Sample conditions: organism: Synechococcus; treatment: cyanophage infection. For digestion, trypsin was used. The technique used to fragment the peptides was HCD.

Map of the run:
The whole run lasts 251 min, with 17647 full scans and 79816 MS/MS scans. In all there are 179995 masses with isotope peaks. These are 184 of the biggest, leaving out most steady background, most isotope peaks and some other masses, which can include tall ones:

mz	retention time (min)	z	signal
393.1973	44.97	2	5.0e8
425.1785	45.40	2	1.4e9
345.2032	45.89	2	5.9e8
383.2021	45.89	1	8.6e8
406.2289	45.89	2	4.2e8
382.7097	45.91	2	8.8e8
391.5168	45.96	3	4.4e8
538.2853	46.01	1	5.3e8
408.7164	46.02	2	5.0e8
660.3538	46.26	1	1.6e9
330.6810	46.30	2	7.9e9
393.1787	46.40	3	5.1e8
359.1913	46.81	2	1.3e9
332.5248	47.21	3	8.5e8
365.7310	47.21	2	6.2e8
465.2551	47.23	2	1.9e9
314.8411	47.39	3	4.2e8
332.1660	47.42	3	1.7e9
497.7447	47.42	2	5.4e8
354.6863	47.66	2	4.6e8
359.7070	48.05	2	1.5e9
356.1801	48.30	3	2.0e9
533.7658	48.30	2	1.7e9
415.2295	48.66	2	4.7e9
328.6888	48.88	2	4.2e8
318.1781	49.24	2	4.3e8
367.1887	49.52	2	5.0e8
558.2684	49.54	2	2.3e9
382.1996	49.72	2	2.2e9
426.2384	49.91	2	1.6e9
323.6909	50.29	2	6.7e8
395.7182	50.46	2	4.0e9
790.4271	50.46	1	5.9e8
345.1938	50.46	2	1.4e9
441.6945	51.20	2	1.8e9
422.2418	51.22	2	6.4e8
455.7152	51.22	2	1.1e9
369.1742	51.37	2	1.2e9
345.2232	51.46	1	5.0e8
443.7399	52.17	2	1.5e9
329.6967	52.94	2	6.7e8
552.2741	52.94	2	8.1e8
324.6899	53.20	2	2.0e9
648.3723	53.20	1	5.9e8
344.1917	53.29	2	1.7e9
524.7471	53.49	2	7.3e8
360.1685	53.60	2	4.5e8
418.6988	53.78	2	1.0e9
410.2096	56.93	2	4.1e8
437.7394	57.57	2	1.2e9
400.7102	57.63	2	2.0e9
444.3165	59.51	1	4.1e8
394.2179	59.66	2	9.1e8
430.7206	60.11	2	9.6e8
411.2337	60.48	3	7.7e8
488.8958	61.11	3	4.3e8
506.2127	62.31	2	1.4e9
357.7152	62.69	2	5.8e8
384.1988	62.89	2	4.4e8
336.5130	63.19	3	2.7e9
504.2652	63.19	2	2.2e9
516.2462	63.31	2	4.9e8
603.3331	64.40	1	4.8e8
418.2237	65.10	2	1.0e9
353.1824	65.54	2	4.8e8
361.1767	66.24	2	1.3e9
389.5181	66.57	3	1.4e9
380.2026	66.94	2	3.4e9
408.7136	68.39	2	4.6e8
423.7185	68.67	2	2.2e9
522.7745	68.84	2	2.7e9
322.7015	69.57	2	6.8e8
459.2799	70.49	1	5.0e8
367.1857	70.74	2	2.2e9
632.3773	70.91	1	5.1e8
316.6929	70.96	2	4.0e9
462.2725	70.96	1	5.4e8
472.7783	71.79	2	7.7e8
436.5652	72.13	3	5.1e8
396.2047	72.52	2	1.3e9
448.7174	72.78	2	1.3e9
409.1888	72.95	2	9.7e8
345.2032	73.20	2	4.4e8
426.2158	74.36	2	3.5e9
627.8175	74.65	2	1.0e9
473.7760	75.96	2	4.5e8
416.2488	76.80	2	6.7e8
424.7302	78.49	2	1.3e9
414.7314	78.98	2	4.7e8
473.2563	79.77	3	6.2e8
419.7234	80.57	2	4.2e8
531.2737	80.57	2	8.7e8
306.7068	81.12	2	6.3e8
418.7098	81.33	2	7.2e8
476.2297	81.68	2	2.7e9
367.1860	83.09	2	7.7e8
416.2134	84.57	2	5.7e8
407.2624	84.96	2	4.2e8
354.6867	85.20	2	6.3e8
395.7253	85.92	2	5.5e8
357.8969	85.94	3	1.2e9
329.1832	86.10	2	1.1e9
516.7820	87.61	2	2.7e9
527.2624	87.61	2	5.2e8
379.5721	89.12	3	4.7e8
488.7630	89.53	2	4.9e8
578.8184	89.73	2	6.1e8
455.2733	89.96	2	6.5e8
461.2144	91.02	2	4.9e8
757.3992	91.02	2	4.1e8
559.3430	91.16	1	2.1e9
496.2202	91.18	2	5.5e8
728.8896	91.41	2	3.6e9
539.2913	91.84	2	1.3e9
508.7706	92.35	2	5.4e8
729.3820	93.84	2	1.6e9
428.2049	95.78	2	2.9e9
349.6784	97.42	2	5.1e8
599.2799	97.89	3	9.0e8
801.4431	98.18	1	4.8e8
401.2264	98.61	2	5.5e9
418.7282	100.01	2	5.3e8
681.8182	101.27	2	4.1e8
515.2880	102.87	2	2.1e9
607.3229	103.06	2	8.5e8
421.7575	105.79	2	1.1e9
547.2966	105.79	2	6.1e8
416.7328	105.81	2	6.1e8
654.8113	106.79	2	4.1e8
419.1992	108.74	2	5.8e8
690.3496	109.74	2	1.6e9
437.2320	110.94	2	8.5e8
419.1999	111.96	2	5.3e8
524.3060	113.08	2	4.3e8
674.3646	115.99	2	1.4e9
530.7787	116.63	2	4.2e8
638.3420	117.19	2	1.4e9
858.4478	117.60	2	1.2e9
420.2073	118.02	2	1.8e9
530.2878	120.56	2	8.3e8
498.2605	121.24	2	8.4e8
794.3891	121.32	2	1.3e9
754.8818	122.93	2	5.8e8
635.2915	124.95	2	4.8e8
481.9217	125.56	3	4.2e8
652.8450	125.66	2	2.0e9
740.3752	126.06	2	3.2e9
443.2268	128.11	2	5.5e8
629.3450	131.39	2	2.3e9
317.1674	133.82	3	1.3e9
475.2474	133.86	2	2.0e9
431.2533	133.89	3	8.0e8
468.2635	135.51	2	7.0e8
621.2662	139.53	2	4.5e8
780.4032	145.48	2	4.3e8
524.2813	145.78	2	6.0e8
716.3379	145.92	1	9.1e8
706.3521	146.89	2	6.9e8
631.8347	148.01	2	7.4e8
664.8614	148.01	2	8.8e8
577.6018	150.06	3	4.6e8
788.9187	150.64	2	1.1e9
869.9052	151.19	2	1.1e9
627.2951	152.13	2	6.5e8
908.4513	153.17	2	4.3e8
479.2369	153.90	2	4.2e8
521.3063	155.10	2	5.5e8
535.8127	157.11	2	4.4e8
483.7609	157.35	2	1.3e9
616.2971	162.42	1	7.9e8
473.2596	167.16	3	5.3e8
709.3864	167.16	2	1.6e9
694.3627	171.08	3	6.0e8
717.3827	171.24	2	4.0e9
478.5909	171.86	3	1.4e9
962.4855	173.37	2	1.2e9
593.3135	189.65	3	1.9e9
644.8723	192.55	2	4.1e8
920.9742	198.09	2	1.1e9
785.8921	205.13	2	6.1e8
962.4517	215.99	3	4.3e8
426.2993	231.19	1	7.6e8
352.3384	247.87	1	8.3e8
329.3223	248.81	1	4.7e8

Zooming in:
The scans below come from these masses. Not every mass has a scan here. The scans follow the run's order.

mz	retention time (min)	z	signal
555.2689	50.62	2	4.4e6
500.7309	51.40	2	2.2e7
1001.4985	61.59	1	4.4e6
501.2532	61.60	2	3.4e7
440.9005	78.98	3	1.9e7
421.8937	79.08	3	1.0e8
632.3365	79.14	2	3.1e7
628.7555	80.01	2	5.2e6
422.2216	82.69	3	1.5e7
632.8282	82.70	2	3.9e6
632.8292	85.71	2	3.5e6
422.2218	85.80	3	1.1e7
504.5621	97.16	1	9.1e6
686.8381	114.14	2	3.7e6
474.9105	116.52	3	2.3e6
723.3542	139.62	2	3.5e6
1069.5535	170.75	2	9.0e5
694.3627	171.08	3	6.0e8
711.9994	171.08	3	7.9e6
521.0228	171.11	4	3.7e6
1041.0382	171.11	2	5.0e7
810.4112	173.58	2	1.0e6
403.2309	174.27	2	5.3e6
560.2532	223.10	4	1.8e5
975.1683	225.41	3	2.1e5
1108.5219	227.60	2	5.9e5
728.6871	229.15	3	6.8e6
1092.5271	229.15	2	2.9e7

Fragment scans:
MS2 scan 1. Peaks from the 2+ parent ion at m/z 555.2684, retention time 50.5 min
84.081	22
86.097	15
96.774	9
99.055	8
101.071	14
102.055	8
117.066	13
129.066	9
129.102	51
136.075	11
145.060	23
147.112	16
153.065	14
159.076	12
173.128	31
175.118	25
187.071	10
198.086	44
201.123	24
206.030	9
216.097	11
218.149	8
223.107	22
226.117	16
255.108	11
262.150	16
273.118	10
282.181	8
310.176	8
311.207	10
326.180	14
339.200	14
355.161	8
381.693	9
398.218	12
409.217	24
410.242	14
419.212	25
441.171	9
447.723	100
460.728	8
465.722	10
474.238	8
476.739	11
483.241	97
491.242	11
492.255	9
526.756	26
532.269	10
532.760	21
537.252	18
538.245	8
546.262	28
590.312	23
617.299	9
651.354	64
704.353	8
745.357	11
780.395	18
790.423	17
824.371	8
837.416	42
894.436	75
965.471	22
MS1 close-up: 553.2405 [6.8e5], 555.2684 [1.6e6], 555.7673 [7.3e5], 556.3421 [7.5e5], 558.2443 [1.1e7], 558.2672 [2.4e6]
Proposed peptide: GSAGGEGK(cam)FSR, 0.75; alternatively anything else, 0.25
Ions assigned: 175.118 y1, 262.150 y2, 409.217 y3, 651.354 y5, 326.180 y5²⁺, 780.395 y6, 837.416 y7, 419.212 y7²⁺, 894.436 y8, 447.723 y8²⁺, 965.471 y9, 483.241 y9²⁺, 526.756 y10²⁺, 145.060 b2, 216.097 b3, 273.118 b4, 381.693 y6-H2O²⁺, 474.238 y9-H2O²⁺, 198.086 b3-H2O, 255.108 b4-H2O, 441.171 b6-H2O, 117.066 a2, 546.262 parent-H2O²⁺, 101.071 AG-CO internal, 129.066 AG internal, 159.076 SA internal, 187.071 GE internal, 102.055 imm. E

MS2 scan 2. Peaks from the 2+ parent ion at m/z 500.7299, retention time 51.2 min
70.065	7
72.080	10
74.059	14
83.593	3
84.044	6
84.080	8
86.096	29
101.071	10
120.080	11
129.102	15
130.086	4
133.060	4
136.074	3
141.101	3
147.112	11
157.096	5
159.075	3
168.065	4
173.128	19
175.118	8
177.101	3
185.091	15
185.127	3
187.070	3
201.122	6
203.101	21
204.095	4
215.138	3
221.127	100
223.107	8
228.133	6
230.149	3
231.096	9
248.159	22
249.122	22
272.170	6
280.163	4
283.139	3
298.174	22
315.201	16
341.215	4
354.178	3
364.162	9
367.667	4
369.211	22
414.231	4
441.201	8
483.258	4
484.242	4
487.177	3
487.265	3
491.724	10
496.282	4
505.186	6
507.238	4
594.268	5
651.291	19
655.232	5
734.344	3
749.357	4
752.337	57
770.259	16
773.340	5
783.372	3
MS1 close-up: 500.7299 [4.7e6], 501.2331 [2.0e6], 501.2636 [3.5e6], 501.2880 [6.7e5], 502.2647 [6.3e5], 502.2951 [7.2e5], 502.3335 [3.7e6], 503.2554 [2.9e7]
Proposed peptide: TFTGSSGDTK, 0.99
Ions assigned: 147.112 y1, 248.159 y2, 507.238 y5, 594.268 y6, 651.291 y7, 752.337 y8, 249.122 b2, 129.102 y1-H2O, 130.086 y1-NH3, 230.149 y2-H2O, 367.667 y8-H2O²⁺, 441.201 y9-H2O²⁺, 74.059 a1, 221.127 a2, 491.724 parent-H2O²⁺, 159.075 TG internal, 84.080 imm. K-NH3, 120.080 imm. F

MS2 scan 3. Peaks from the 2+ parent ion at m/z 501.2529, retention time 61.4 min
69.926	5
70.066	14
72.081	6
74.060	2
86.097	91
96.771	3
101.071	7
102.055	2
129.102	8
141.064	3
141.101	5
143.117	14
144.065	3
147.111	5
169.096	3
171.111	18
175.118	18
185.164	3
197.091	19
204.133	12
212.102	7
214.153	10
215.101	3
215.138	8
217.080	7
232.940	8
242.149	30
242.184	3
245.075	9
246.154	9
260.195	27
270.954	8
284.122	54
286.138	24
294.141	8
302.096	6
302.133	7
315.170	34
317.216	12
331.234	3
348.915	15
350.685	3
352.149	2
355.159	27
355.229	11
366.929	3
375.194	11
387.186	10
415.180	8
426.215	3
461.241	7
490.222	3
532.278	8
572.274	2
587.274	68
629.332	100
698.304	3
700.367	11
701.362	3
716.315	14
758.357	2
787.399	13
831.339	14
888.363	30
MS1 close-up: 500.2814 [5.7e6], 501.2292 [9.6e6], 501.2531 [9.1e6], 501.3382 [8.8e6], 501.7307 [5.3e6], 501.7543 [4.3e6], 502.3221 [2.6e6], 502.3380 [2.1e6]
Proposed peptide: (ac)-TASAPASAQR, 0.99
Ions assigned: 175.118 y1, 461.241 y4, 532.278 y5, 629.332 y6, 315.170 y6²⁺, 700.367 y7, 350.685 y7²⁺, 787.399 y8, 144.065 b1, 215.101 b2, 302.133 b3, 197.091 b2-H2O, 284.122 b3-H2O, 355.159 b4-H2O, 70.066 imm. P, 74.060 imm. T, 101.071 imm. Q
Another precursor seems to contribute: LGDEPDEAR/2 at m/z 501.23, with 171.111 b2, 246.154 y2, 286.138 b3, 375.194 y3, 415.180 b4, 490.222 y4, 587.274 y5, 716.315 y6, 831.339 y7, 888.363 y8

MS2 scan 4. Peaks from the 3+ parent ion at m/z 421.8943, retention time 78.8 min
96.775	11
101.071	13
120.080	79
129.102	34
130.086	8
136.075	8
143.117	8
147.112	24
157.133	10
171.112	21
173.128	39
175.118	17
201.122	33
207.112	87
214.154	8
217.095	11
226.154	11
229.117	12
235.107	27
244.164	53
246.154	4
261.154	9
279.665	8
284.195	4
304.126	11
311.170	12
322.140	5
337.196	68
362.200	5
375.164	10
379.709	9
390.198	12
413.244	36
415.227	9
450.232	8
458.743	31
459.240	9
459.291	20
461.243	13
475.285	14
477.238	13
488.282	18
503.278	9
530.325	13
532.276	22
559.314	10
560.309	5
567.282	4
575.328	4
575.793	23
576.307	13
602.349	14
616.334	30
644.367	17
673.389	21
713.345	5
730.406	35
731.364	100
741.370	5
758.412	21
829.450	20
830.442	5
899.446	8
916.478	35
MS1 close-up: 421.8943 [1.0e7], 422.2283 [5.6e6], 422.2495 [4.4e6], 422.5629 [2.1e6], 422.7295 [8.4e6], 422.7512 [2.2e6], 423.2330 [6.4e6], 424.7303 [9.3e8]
Proposed peptide: ISFSANNASKPK, 0.99
Ions assigned: 147.112 y1, 244.164 y2, 459.291 y4, 530.325 y5, 644.367 y6, 758.412 y7, 379.709 y7²⁺, 829.450 y8, 415.227 y8²⁺, 916.478 y9, 458.743 y9²⁺, 532.276 y10²⁺, 575.793 y11²⁺, 201.122 b2, 129.102 y1-H2O, 130.086 y1-NH3, 226.154 y2-H2O, 899.446 y9-NH3, 450.232 y9-NH3²⁺, 567.282 y11-NH3²⁺, 173.128 a2, 304.126 SFS-H2O internal, 322.140 SFS internal, 120.080 imm. F

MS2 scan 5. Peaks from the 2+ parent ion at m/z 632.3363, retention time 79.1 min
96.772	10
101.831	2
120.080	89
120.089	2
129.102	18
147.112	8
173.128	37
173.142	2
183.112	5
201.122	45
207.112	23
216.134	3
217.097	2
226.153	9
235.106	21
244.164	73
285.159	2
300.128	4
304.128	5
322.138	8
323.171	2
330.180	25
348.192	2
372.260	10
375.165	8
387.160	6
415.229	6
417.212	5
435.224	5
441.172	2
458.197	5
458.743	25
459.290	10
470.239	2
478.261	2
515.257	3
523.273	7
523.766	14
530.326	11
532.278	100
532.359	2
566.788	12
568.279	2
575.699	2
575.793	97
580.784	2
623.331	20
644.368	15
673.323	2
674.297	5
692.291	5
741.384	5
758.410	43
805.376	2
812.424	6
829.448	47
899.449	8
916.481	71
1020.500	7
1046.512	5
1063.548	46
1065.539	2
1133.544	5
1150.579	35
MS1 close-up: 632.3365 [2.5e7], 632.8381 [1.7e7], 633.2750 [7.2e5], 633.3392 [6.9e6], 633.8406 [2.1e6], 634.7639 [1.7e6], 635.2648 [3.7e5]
Same neutral mass as scan 4, in a different charge state and at about the same time. Recurring here: that scan's y6, y7, y8, y8²⁺, y9, y9²⁺, y10²⁺ and y11²⁺.
Proposed peptide: ISFSANNASKPK, 0.99
Ions assigned: 147.112 y1, 244.164 y2, 372.260 y3, 459.290 y4, 530.326 y5, 644.368 y6, 758.410 y7, 829.448 y8, 415.229 y8²⁺, 916.481 y9, 458.743 y9²⁺, 1063.548 y10, 532.278 y10²⁺, 1150.579 y11, 575.793 y11²⁺, 201.122 b2, 348.192 b3, 435.224 b4, 805.376 b8, 1020.500 b10, 129.102 y1-H2O, 226.153 y2-H2O, 741.384 y7-NH3, 812.424 y8-NH3, 899.449 y9-NH3, 1046.512 y10-NH3, 523.273 y10-H2O²⁺, 523.766 y10-NH3²⁺, 1133.544 y11-NH3, 566.788 y11-H2O²⁺, 183.112 b2-H2O, 330.180 b3-H2O, 417.212 b4-H2O, 173.128 a2, 623.331 parent-H2O²⁺, 207.112 SF-CO internal, 216.134 SK internal, 217.097 SF-H2O internal, 235.106 SF internal, 300.128 ANN internal, 304.128 SFS-H2O internal, 322.138 SFS internal, 387.160 SANN internal, 120.080 imm. F

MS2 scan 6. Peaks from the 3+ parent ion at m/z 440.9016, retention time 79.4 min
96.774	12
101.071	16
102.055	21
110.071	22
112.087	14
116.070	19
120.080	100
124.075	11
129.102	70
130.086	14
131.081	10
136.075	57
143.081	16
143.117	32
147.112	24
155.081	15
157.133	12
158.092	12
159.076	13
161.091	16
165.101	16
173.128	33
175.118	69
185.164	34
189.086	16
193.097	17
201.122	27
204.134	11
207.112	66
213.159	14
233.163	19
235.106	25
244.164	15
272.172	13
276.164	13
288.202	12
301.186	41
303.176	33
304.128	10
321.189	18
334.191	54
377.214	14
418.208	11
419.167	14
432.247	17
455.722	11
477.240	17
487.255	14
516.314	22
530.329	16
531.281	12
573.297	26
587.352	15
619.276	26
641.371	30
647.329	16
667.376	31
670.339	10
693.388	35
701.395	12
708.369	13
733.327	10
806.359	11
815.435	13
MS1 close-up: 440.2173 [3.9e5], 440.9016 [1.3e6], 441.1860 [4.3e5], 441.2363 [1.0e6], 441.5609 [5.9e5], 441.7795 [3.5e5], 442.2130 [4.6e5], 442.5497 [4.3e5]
Against scan 4, this peptide measures about 57.02 Da heavier. Recurring here: scan 4's b2, y1 and y2. Shifted by that mass, divided by the ion's charge: scan 4's y4 to 516.314, y5 to 587.352, y6 to 701.395, y7 to 815.435, y9²⁺ to 487.255.
Proposed peptide: ISFSANNASK(cam)PK, 0.65; alternatively anything else, 0.35
Ions assigned: 147.112 y1, 244.164 y2, 516.314 y4, 587.352 y5, 701.395 y6, 815.435 y7, 487.255 y9²⁺, 201.122 b2, 129.102 y1-H2O, 130.086 y1-NH3, 173.128 a2, 120.080 imm. F

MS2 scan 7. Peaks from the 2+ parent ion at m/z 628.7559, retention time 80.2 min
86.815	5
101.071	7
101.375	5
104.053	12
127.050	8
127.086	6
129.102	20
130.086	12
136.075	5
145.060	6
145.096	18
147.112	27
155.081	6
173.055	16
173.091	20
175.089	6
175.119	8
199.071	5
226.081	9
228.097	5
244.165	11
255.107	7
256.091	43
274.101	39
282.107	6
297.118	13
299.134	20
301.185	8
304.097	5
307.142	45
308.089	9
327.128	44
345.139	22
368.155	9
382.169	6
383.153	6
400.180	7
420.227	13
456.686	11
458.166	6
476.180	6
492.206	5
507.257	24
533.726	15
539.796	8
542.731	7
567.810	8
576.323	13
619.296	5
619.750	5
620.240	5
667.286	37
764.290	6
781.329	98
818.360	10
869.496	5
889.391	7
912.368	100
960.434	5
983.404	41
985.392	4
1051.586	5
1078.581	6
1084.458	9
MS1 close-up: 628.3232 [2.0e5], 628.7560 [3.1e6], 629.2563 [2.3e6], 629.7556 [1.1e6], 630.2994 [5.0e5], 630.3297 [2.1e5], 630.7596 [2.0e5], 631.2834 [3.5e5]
Proposed peptide: GDTAMNC(cam)SLC(cam)K, 0.99
Ions assigned: 147.112 y1, 307.142 y2, 420.227 y3, 507.257 y4, 667.286 y5, 781.329 y6, 912.368 y7, 456.686 y7²⁺, 983.404 y8, 492.206 y8²⁺, 1084.458 y9, 542.731 y9²⁺, 173.055 b2, 274.101 b3, 345.139 b4, 476.180 b5, 129.102 y1-H2O, 130.086 y1-NH3, 533.726 y9-H2O²⁺, 256.091 b3-H2O, 327.128 b4-H2O, 458.166 b5-H2O, 145.060 a2, 619.750 parent-H2O²⁺, 620.240 parent-NH3²⁺, 145.096 TA-CO internal, 155.081 TA-H2O internal, 173.091 TA internal, 104.053 imm. M

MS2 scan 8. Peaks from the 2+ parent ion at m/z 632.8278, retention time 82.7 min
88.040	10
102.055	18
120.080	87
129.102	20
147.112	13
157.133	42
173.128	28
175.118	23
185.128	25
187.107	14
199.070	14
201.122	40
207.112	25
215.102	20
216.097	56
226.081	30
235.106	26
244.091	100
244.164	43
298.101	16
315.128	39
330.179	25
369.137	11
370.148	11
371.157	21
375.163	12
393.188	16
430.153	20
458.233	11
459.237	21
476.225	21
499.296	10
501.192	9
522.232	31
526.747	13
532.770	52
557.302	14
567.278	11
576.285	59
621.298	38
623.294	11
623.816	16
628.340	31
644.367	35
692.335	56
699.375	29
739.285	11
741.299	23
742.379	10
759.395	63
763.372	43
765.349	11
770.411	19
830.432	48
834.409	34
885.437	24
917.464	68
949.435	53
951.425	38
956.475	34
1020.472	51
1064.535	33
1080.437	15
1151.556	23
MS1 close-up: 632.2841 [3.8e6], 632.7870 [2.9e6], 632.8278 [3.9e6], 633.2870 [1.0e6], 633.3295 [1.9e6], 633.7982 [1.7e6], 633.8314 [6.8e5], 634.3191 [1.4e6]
Against scan 4, this peptide measures about 0.98 Da heavier. The peaks in common include scan 4's b2, y1, y2 and y6. Shifted by that mass, divided by the ion's charge: that scan's y7 to 759.395, y8 to 830.432, y9 to 917.464, y9²⁺ to 459.237, y10²⁺ to 532.770.
Proposed peptide: ISFSAN(deam)NASKPK, 0.95
Ions assigned: 147.112 y1, 244.164 y2, 644.367 y6, 759.395 y7, 830.432 y8, 917.464 y9, 459.237 y9²⁺, 1064.535 y10, 532.770 y10²⁺, 1151.556 y11, 576.285 y11²⁺, 201.122 b2, 129.102 y1-H2O, 567.278 y11-H2O²⁺, 330.179 b3-H2O, 173.128 a2, 623.816 parent-H2O²⁺, 120.080 imm. F

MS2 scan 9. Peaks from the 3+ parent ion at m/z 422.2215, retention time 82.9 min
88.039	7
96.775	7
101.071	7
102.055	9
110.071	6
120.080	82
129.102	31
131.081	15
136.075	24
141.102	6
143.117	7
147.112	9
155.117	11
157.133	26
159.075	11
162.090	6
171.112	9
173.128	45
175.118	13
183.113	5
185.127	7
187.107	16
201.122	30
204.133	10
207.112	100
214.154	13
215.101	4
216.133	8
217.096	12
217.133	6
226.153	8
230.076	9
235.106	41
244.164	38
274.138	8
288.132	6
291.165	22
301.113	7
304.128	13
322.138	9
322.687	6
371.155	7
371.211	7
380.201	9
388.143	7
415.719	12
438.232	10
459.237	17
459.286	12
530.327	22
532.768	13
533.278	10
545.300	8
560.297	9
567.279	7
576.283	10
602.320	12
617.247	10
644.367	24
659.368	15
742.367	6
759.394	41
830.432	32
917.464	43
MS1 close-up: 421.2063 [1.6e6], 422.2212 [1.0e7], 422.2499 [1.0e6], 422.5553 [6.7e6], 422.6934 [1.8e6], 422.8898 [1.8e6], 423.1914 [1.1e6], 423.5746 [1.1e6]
The same neutral mass as scan 8, in a different charge state and at about the same time. Recurring here: scan 8's y2, y6, y7, y8, y9, y9²⁺, y10²⁺ and y11²⁺.
Proposed peptide: ISFSAN(deam)NASKPK, 0.99
Ions assigned: 147.112 y1, 244.164 y2, 459.286 y4, 530.327 y5, 644.367 y6, 322.687 y6²⁺, 759.394 y7, 380.201 y7²⁺, 830.432 y8, 415.719 y8²⁺, 917.464 y9, 459.237 y9²⁺, 532.768 y10²⁺, 576.283 y11²⁺, 201.122 b2, 129.102 y1-H2O, 226.153 y2-H2O, 742.367 y7-NH3, 567.279 y11-H2O²⁺, 183.113 b2-H2O, 173.128 a2, 131.081 SA-CO internal, 159.075 SA internal, 207.112 SF-CO internal, 216.133 SK internal, 217.096 SF-H2O internal, 230.076 N(deam)N internal, 235.106 SF internal, 301.113 AN(deam)N internal, 304.128 SFS-H2O internal, 322.138 SFS internal, 388.143 SAN(deam)N internal, 120.080 imm. F

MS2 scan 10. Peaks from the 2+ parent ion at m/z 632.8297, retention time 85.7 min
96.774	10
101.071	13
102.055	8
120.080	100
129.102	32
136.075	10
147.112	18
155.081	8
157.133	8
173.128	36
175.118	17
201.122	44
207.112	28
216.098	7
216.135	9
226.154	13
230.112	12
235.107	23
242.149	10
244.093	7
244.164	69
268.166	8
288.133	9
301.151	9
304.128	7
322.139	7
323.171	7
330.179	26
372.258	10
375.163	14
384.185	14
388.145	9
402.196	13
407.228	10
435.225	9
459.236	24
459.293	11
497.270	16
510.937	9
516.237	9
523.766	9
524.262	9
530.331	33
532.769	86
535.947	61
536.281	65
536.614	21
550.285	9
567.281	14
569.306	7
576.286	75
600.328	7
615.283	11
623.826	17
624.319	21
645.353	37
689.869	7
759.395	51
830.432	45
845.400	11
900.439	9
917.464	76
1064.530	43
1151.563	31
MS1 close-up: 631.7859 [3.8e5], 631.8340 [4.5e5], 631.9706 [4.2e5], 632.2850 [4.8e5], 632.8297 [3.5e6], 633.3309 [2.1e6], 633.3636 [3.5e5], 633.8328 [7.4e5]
Same neutral mass as scan 9, in a different charge state, but 3 min later. A modification may sit on another residue here, which would move the fragments between the two sites. Recurring here: that scan's y4, y5, y7, y8, y9, y9²⁺, y10²⁺ and y11²⁺.
Proposed peptide: ISFSANN(deam)ASKPK, 0.98
Ions assigned: 147.112 y1, 244.164 y2, 372.258 y3, 459.293 y4, 530.331 y5, 645.353 y6, 759.395 y7, 830.432 y8, 917.464 y9, 459.236 y9²⁺, 1064.530 y10, 532.769 y10²⁺, 1151.563 y11, 576.286 y11²⁺, 201.122 b2, 435.225 b4, 129.102 y1-H2O, 226.154 y2-H2O, 900.439 y9-NH3, 523.766 y10-H2O²⁺, 567.281 y11-H2O²⁺, 330.179 b3-H2O, 173.128 a2, 407.228 a4, 623.826 parent-H2O²⁺, 624.319 parent-NH3²⁺, 207.112 SF-CO internal, 216.135 SK internal, 235.107 SF internal, 304.128 SFS-H2O internal, 322.139 SFS internal, 388.145 SANN(deam) internal, 402.196 N(deam)ASK internal, 120.080 imm. F

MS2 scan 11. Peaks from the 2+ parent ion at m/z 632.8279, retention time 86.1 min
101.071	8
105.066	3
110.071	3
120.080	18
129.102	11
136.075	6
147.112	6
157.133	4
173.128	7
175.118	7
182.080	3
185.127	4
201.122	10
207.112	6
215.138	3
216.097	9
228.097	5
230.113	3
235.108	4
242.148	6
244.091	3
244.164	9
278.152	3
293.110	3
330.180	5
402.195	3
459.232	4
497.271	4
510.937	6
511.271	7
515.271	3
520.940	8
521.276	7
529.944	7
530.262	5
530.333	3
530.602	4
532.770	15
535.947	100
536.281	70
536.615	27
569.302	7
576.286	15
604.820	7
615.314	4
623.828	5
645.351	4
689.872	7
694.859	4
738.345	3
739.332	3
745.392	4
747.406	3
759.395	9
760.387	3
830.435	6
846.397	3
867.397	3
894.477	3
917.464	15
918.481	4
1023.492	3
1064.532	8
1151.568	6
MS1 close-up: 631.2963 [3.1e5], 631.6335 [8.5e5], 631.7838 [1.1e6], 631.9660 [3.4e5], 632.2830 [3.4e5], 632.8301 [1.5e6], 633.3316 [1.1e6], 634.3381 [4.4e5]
The same precursor as scan 8, but 3 min later. A modification may sit on another residue here, which would move the fragments between the two sites. Recurring here: that scan's y7, y8, y9, y9²⁺, y10, y10²⁺, y11 and y11²⁺.
Proposed peptide: ISFSANN(deam)ASKPK, 0.95
Ions assigned: 147.112 y1, 244.164 y2, 530.333 y5, 645.351 y6, 759.395 y7, 830.435 y8, 917.464 y9, 459.232 y9²⁺, 1064.532 y10, 532.770 y10²⁺, 1151.568 y11, 576.286 y11²⁺, 201.122 b2, 129.102 y1-H2O, 330.180 b3-H2O, 173.128 a2, 623.828 parent-H2O²⁺, 402.195 N(deam)ASK internal, 120.080 imm. F

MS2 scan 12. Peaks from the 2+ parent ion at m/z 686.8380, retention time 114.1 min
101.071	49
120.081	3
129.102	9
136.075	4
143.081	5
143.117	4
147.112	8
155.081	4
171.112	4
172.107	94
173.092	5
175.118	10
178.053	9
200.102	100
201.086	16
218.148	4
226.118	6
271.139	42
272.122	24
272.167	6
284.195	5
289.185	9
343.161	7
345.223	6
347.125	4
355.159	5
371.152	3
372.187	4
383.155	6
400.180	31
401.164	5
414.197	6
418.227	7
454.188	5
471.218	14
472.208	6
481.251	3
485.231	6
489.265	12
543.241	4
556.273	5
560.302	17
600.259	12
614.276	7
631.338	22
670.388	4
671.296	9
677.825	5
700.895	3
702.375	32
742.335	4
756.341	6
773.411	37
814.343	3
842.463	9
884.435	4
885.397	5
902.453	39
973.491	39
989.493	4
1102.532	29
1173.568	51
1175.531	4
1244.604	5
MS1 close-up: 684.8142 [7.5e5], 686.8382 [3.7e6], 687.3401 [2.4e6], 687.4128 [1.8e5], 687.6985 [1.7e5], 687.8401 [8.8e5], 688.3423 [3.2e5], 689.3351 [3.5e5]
Proposed peptide: (cam)-AAAEAEAAAAAEAAK, 0.85; alternatively anything else, 0.15
Ions assigned: 147.112 y1, 218.148 y2, 289.185 y3, 418.227 y4, 489.265 y5, 560.302 y6, 631.338 y7, 702.375 y8, 773.411 y9, 902.453 y10, 973.491 y11, 1102.532 y12, 1173.568 y13, 1244.604 y14, 200.102 b2, 271.139 b3, 400.180 b4, 471.218 b5, 600.259 b6, 671.296 b7, 742.335 b8, 129.102 y1-H2O, 884.435 y10-H2O, 101.071 a1, 172.107 a2, 372.187 a4, 677.825 parent-H2O²⁺, 143.081 AA internal, 173.092 AE-CO internal, 201.086 AE internal, 272.122 AAE internal, 343.161 AAEA internal, 401.164 AEAE internal

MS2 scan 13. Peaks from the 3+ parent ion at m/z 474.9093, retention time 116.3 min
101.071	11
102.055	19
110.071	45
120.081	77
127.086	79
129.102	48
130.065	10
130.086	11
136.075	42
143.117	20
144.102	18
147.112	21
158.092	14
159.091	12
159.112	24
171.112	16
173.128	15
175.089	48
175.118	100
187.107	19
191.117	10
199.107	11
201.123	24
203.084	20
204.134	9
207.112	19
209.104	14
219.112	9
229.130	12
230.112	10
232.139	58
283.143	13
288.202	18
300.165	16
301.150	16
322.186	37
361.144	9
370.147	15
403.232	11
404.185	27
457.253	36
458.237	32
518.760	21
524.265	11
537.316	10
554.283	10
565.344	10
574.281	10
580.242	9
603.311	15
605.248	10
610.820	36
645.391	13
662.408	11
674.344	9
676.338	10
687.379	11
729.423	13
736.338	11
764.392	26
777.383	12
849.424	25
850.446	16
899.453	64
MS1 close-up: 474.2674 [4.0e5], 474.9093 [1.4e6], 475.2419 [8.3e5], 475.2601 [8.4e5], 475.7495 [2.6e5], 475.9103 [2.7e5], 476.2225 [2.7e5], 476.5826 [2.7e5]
Proposed peptide: AMLAHPDLVAGDGR, 0.99
Ions assigned: 175.118 y1, 232.139 y2, 404.185 y4, 687.379 y7, 899.453 y9, 518.760 y10²⁺, 554.283 y11²⁺, 610.820 y12²⁺, 676.338 y13²⁺, 203.084 b2, 524.265 b5, 736.338 b7, 849.424 b8, 158.092 y1-NH3, 175.089 a2, 322.186 LAH internal, 110.071 imm. H

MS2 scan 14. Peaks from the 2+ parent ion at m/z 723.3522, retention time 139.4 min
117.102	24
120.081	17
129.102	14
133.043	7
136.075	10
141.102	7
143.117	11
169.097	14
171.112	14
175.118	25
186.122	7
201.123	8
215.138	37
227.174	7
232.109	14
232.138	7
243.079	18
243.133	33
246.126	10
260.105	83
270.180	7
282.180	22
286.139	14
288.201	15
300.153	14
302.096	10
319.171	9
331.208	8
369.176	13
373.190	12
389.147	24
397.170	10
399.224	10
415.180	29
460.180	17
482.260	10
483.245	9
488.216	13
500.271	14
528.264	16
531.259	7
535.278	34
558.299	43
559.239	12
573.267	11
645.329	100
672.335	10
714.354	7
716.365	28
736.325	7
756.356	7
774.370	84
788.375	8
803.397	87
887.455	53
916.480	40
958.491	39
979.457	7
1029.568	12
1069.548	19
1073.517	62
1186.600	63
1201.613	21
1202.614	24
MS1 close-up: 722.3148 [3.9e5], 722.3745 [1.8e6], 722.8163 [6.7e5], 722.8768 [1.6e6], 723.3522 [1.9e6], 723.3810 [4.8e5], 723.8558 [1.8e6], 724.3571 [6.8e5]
Proposed peptide: VC(cam)LDALESPAASGR, 0.99
Ions assigned: 175.118 y1, 232.138 y2, 319.171 y3, 558.299 y6, 645.329 y7, 774.370 y8, 887.455 y9, 958.491 y10, 1073.517 y11, 1186.600 y12, 260.105 b2, 373.190 b3, 488.216 b4, 672.335 b6, 756.356 y8-H2O, 232.109 a2, 714.354 parent-H2O²⁺, 141.102 PA-CO internal, 169.097 PA internal, 389.147 C(cam)LD internal, 133.043 imm. C(cam)
Another precursor seems to contribute: LEGDLLSAGQEGVR/2 at m/z 722.37, with 243.133 b2, 300.153 b3, 331.208 y3, 415.180 b4, 528.264 b5, 716.365 y7, 803.397 y8, 916.480 y9, 1029.568 y10, 1201.613 y12

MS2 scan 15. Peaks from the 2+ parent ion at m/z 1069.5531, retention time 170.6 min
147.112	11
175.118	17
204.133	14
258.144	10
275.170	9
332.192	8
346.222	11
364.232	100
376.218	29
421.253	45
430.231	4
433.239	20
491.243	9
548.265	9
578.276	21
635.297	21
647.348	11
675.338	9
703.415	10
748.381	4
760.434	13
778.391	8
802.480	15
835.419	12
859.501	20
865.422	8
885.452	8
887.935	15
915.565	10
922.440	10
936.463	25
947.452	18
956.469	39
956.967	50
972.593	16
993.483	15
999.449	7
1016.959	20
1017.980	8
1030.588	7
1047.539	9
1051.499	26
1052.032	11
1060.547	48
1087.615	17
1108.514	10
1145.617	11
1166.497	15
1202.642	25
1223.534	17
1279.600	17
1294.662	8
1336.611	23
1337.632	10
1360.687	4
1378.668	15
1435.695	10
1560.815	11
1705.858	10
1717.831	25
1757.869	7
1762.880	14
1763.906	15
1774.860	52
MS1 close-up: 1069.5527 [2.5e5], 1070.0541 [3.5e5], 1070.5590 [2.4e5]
Proposed peptide: LLHPE(cam)LVIDDASSLSDTQK, 0.65; alternatively anything else, 0.35
Ions assigned: 147.112 y1, 275.170 y2, 376.218 y3, 491.243 y4, 578.276 y5, 778.391 y7, 865.422 y8, 936.463 y9, 1051.499 y10, 1166.497 y11, 1279.600 y12, 1378.668 y13, 1774.860 y16, 887.935 y16²⁺, 956.469 y17²⁺, 364.232 b3, 647.348 b5, 760.434 b6, 859.501 b7, 972.593 b8, 1087.615 b9, 1202.642 b10, 1360.687 b12, 1560.815 b14, 1762.880 b16, 258.144 y2-NH3, 947.452 y17-H2O²⁺, 346.222 b3-H2O, 1060.547 parent-H2O²⁺, 956.967 y17²⁺ 13C

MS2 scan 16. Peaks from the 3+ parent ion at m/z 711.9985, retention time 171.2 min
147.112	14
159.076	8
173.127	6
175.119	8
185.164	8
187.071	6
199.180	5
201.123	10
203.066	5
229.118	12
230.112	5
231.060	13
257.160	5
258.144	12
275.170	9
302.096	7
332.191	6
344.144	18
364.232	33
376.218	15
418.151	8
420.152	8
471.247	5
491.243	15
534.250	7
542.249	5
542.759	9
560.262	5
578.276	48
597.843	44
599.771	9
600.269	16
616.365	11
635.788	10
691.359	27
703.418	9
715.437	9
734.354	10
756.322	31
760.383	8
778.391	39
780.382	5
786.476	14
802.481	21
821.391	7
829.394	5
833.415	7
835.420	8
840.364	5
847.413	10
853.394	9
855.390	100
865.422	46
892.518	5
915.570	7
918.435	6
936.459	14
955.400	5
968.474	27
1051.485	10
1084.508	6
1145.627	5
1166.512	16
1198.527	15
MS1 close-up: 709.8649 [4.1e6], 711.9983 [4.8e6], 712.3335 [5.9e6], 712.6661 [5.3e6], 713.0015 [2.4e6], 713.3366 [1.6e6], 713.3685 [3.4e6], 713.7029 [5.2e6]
Proposed peptide: LLHPELVIDDASSLSDTQK plus an iron(III) ion in place of three protons (+52.911 Da), site not determined, 0.90
Ions assigned: 147.112 y1, 275.170 y2, 376.218 y3, 491.243 y4, 578.276 y5, 691.359 y6, 778.391 y7, 865.422 y8, 936.459 y9, 1051.485 y10, 1166.512 y11, 364.232 b3, 756.322 b6, 855.390 b7, 968.474 b8, 542.249 b9²⁺, 1198.527 b10, 599.771 b10²⁺, 257.160 y2-H2O, 258.144 y2-NH3, 560.262 y5-H2O, 760.383 y7-H2O, 847.413 y8-H2O, 199.180 a2, 159.076 AS internal, 173.127 SL-CO internal, 187.071 DA internal, 201.123 SL internal, 203.066 SD internal, 229.118 ID internal, 230.112 TQ internal, 231.060 DD internal, 302.096 DDA internal, 344.144 IDD internal

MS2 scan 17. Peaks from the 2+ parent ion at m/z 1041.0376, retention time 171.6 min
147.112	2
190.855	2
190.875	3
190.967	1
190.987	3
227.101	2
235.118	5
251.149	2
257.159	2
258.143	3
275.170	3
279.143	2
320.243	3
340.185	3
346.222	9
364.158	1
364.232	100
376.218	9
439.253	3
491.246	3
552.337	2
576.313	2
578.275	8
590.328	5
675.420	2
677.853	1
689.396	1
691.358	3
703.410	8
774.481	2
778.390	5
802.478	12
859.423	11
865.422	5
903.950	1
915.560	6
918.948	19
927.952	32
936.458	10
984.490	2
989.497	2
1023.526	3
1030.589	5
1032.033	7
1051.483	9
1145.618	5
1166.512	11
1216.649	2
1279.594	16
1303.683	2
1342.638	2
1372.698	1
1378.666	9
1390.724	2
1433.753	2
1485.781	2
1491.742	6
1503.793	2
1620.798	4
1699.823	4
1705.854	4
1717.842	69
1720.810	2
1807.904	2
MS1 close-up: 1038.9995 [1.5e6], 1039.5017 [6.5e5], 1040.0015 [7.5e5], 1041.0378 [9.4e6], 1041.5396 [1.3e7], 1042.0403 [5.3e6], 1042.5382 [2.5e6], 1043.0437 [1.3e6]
Against scan 16, this peptide measures about 52.91 Da lighter. Recurring here: that scan's y4, y5, y6, y7, y8, y9, y10 and y11. Moved by the same mass: that scan's b6 to 703.410, b7 to 802.478, b8 to 915.560, b10 to 1145.618.
Proposed peptide: LLHPELVIDDASSLSDTQK, 0.99
Ions assigned: 147.112 y1, 275.170 y2, 376.218 y3, 491.246 y4, 578.275 y5, 691.358 y6, 778.390 y7, 865.422 y8, 936.458 y9, 1051.483 y10, 1166.512 y11, 1279.594 y12, 1378.666 y13, 1491.742 y14, 1620.798 y15, 1717.842 y16, 859.423 y16²⁺, 927.952 y17²⁺, 984.490 y18²⁺, 364.232 b3, 590.328 b5, 703.410 b6, 802.478 b7, 915.560 b8, 1030.589 b9, 1145.618 b10, 1216.649 b11, 1303.683 b12, 1390.724 b13, 1503.793 b14, 1705.854 b16, 903.950 b17²⁺, 257.159 y2-H2O, 258.143 y2-NH3, 1699.823 y16-H2O, 918.948 y17-H2O²⁺, 346.222 b3-H2O, 1372.698 b13-H2O, 1485.781 b14-H2O, 774.481 a7, 1032.033 parent-H2O²⁺, 227.101 PE internal, 235.118 HP internal, 251.149 LH internal, 340.185 PEL internal, 364.158 HPE internal, 439.253 PELV internal, 552.337 PELVI internal

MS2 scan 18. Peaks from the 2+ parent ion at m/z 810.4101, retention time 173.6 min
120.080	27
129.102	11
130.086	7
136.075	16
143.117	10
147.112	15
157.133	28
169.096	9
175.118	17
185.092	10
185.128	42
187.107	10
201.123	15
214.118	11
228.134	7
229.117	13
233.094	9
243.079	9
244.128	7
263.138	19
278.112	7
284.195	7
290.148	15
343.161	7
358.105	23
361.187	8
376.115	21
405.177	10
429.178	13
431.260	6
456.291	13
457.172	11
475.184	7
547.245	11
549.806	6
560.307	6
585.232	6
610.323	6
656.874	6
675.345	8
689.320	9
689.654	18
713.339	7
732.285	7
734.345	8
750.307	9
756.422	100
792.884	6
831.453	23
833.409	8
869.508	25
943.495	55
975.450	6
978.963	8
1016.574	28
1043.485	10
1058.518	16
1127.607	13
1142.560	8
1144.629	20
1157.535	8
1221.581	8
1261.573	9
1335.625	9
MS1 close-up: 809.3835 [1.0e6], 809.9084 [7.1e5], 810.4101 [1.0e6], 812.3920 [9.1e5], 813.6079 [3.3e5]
Proposed peptide: EMDVQFIPVEQGVK with an M+1 precursor, 0.99
Ions assigned: 147.112 y1, 431.260 y4, 560.307 y5, 756.422 y7, 869.508 y8, 1016.574 y9, 1144.629 y10, 376.115 b3, 475.184 b4, 750.307 b6, 129.102 y1-H2O, 130.086 y1-NH3, 1127.607 y10-NH3, 243.079 b2-H2O, 358.105 b3-H2O, 457.172 b4-H2O, 585.232 b5-H2O, 233.094 a2, 343.161 DVQ internal, 120.080 imm. F

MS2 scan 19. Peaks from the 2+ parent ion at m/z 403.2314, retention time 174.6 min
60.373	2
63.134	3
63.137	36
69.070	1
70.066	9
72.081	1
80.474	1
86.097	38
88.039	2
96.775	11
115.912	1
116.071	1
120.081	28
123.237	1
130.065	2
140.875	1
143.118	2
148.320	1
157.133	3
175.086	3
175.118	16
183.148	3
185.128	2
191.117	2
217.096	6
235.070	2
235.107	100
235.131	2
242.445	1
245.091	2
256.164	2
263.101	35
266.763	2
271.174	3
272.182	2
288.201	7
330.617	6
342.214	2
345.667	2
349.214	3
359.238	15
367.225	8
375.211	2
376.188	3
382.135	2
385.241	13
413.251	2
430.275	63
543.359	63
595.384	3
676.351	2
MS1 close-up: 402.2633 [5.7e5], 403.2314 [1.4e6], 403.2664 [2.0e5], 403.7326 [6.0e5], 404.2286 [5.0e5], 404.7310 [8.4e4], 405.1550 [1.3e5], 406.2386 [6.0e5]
Proposed peptide: DFLAALR, 0.99
Ions assigned: 175.118 y1, 288.201 y2, 359.238 y3, 430.275 y4, 543.359 y5, 272.182 y5²⁺, 263.101 b2, 376.188 b3, 271.174 y2-NH3, 342.214 y3-NH3, 413.251 y4-NH3, 245.091 b2-H2O, 88.039 a1, 235.107 a2, 157.133 LA-CO internal, 185.128 LA internal, 256.164 LAA internal, 86.097 imm. L/I, 120.081 imm. F

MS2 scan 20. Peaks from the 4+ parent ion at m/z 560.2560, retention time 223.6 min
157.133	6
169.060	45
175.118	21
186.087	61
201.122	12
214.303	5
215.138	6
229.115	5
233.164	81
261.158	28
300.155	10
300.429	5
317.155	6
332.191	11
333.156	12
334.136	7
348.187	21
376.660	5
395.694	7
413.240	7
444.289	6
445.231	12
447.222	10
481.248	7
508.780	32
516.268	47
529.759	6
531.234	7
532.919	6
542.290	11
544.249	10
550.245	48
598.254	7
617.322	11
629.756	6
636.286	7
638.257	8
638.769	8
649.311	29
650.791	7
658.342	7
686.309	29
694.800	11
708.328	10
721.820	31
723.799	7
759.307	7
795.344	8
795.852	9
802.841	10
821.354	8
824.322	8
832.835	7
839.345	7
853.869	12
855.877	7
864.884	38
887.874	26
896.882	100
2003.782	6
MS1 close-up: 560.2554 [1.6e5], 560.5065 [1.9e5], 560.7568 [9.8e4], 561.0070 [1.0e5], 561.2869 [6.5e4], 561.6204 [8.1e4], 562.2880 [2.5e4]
Proposed peptide: GQFISTSEIDALAAM(ox)VSDSNK, carrying a potassium ion in place of a proton (+37.956 Da) at an undetermined site, 0.90
Ions assigned: 261.158 y2, 348.187 y3, 550.245 y5, 649.311 y6, 638.257 y12²⁺, 694.800 y13²⁺, 802.841 y15²⁺, 896.882 y17²⁺, 186.087 b2, 333.156 b3, 629.756 y12-NH3²⁺, 864.884 y17-CH4SO²⁺, 887.874 y17-H2O²⁺, 169.060 b2-NH3, 544.249 parent-CH4SO⁴⁺, 201.122 IS internal

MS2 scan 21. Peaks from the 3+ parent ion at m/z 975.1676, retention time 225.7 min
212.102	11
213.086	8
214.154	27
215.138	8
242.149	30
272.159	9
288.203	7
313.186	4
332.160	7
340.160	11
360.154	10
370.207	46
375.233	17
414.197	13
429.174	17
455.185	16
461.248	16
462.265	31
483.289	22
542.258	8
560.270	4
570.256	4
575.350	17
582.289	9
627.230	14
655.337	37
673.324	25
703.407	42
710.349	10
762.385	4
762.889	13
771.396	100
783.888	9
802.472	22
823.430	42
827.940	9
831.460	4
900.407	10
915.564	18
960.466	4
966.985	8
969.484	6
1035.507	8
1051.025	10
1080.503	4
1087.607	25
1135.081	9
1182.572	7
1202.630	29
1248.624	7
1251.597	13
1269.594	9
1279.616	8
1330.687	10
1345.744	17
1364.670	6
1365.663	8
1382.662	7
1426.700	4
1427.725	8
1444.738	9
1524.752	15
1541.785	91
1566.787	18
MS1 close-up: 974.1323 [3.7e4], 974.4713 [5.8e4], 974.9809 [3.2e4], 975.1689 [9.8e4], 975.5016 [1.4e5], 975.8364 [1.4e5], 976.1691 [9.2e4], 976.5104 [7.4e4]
Proposed peptide: (cam)-ALQIGDPAPDFSLPNQDGDLVQLSSLR, 0.70; alternatively anything else, 0.30
Ions assigned: 288.203 y2, 375.233 y3, 462.265 y4, 575.350 y5, 703.407 y6, 802.472 y7, 915.564 y8, 1087.607 y10, 1202.630 y11, 1330.687 y12, 1444.738 y13, 1541.785 y14, 771.396 y14²⁺, 827.940 y15²⁺, 1051.025 y19²⁺, 1135.081 y21²⁺, 242.149 b2, 370.207 b3, 483.289 b4, 655.337 b6, 823.430 b8, 1035.507 b10, 1182.572 b11, 1269.594 b12, 1427.725 y13-NH3, 1524.752 y14-NH3, 762.385 y14-H2O²⁺, 762.889 y14-NH3²⁺, 1251.597 b12-H2O, 1364.670 b13-H2O, 1365.663 b13-NH3, 214.154 a2, 969.484 parent-NH3³⁺, 212.102 PN internal, 213.086 DP internal, 340.160 PNQ internal, 360.154 PDF internal, 414.197 QIGD internal, 455.185 PNQD internal, 560.270 PDFSL internal, 627.230 PNQDGD internal

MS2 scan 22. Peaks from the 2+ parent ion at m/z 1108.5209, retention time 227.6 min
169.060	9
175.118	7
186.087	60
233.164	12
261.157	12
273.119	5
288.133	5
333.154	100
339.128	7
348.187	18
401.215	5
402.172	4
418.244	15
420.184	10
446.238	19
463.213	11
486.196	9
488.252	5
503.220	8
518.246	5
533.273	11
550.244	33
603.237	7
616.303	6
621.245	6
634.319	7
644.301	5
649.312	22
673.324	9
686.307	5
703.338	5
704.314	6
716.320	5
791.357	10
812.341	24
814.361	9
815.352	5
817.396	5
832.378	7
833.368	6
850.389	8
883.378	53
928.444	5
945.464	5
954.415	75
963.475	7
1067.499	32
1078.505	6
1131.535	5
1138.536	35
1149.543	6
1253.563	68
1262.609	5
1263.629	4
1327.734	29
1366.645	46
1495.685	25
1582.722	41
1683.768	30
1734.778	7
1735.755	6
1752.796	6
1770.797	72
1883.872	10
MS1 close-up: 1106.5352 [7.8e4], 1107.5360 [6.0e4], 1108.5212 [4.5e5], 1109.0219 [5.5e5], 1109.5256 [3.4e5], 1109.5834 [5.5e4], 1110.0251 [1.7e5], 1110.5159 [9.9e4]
Against scan 20, this peptide measures about 21.97 Da lighter. Shared peaks include scan 20's b2, b3, y2, y3, y5 and y6.
Proposed peptide: GQFISTSEIDALAAM(diox)VSDSNK, 0.90
Ions assigned: 261.157 y2, 348.187 y3, 463.213 y4, 550.244 y5, 649.312 y6, 812.341 y7, 883.378 y8, 954.415 y9, 1067.499 y10, 1138.536 y11, 1253.563 y12, 1366.645 y13, 1495.685 y14, 1582.722 y15, 1683.768 y16, 1770.797 y17, 1883.872 y18, 186.087 b2, 333.154 b3, 446.238 b4, 533.273 b5, 634.319 b6, 850.389 b8, 963.475 b9, 1078.505 b10, 1149.543 b11, 1262.609 b12, 1752.796 y17-H2O, 169.060 b2-NH3, 616.303 b6-H2O, 703.338 b7-H2O, 832.378 b8-H2O, 833.368 b8-NH3, 945.464 b9-H2O, 1131.535 b11-H2O, 418.244 a4

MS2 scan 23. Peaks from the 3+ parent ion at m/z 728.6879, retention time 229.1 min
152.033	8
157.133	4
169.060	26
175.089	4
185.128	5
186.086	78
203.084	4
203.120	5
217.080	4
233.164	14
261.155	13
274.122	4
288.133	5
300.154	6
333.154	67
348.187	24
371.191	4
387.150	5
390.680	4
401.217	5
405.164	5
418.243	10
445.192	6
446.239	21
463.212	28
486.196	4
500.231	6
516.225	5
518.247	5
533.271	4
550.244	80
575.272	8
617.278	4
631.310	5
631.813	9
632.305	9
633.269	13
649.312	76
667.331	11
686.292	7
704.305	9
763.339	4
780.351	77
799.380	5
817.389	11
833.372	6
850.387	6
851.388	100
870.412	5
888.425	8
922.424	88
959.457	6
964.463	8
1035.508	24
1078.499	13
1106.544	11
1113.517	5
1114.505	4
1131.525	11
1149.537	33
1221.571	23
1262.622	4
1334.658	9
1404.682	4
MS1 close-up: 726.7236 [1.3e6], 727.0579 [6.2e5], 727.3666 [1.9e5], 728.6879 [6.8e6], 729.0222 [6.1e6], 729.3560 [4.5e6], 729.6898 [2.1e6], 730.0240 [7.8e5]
Relative to scan 22, this peptide measures about 31.99 Da lighter. The peaks in common include scan 22's b10, b11, b12, y2, y3, y4, y5 and y6. Shifted by that mass: scan 22's y7 to 780.351, y8 to 851.388, y9 to 922.424, y10 to 1035.508, y11 to 1106.544.
Proposed peptide: GQFISTSEIDALAAMVSDSNK, 0.99
Ions assigned: 261.155 y2, 348.187 y3, 463.212 y4, 550.244 y5, 649.312 y6, 780.351 y7, 390.680 y7²⁺, 851.388 y8, 922.424 y9, 1035.508 y10, 1106.544 y11, 1221.571 y12, 1334.658 y13, 186.086 b2, 333.154 b3, 446.239 b4, 533.271 b5, 850.387 b8, 1078.499 b10, 1149.537 b11, 1262.622 b12, 1404.682 b14, 817.389 y16-H2O²⁺, 169.060 b2-NH3, 1131.525 b11-H2O, 418.243 a4, 157.133 AL-CO internal, 175.089 AM-CO internal, 185.128 AL internal, 203.084 AM internal, 217.080 SE internal, 274.122 AAM internal, 300.154 IDA internal, 371.191 DALA internal, 445.192 SEID internal

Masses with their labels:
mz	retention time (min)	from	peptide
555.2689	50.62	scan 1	GSAGGEGK(cam)FSR (uncertain)
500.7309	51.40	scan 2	TFTGSSGDTK
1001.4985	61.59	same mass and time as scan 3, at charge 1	(ac)-TASAPASAQR
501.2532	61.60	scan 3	(ac)-TASAPASAQR
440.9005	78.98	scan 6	ISFSANNASK(cam)PK (uncertain)
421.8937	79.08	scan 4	ISFSANNASKPK
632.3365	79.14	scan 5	ISFSANNASKPK
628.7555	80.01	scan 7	GDTAMNC(cam)SLC(cam)K
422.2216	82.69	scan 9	ISFSAN(deam)NASKPK
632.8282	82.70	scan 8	ISFSAN(deam)NASKPK
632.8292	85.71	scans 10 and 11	ISFSANN(deam)ASKPK
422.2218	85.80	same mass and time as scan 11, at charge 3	ISFSANN(deam)ASKPK
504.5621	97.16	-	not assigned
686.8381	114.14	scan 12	(cam)-AAAEAEAAAAAEAAK
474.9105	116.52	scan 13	AMLAHPDLVAGDGR
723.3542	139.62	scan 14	VC(cam)LDALESPAASGR
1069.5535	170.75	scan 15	LLHPE(cam)LVIDDASSLSDTQK (uncertain)
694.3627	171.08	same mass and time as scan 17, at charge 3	LLHPELVIDDASSLSDTQK
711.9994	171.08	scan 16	LLHPELVIDDASSLSDTQK, carrying an iron(III) ion in place of three protons (+52.911 Da) at an undetermined site
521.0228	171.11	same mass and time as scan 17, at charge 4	LLHPELVIDDASSLSDTQK
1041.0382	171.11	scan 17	LLHPELVIDDASSLSDTQK
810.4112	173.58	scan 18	EMDVQFIPVEQGVK with an M+1 precursor
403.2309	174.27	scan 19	DFLAALR
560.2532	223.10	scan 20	GQFISTSEIDALAAM(ox)VSDSNK with a potassium ion in place of a proton (+37.956 Da); the site is not settled
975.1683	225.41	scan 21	(cam)-ALQIGDPAPDFSLPNQDGDLVQLSSLR (uncertain)
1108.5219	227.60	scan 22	GQFISTSEIDALAAM(diox)VSDSNK
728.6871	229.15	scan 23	GQFISTSEIDALAAMVSDSNK
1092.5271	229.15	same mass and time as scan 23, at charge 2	GQFISTSEIDALAAMVSDSNK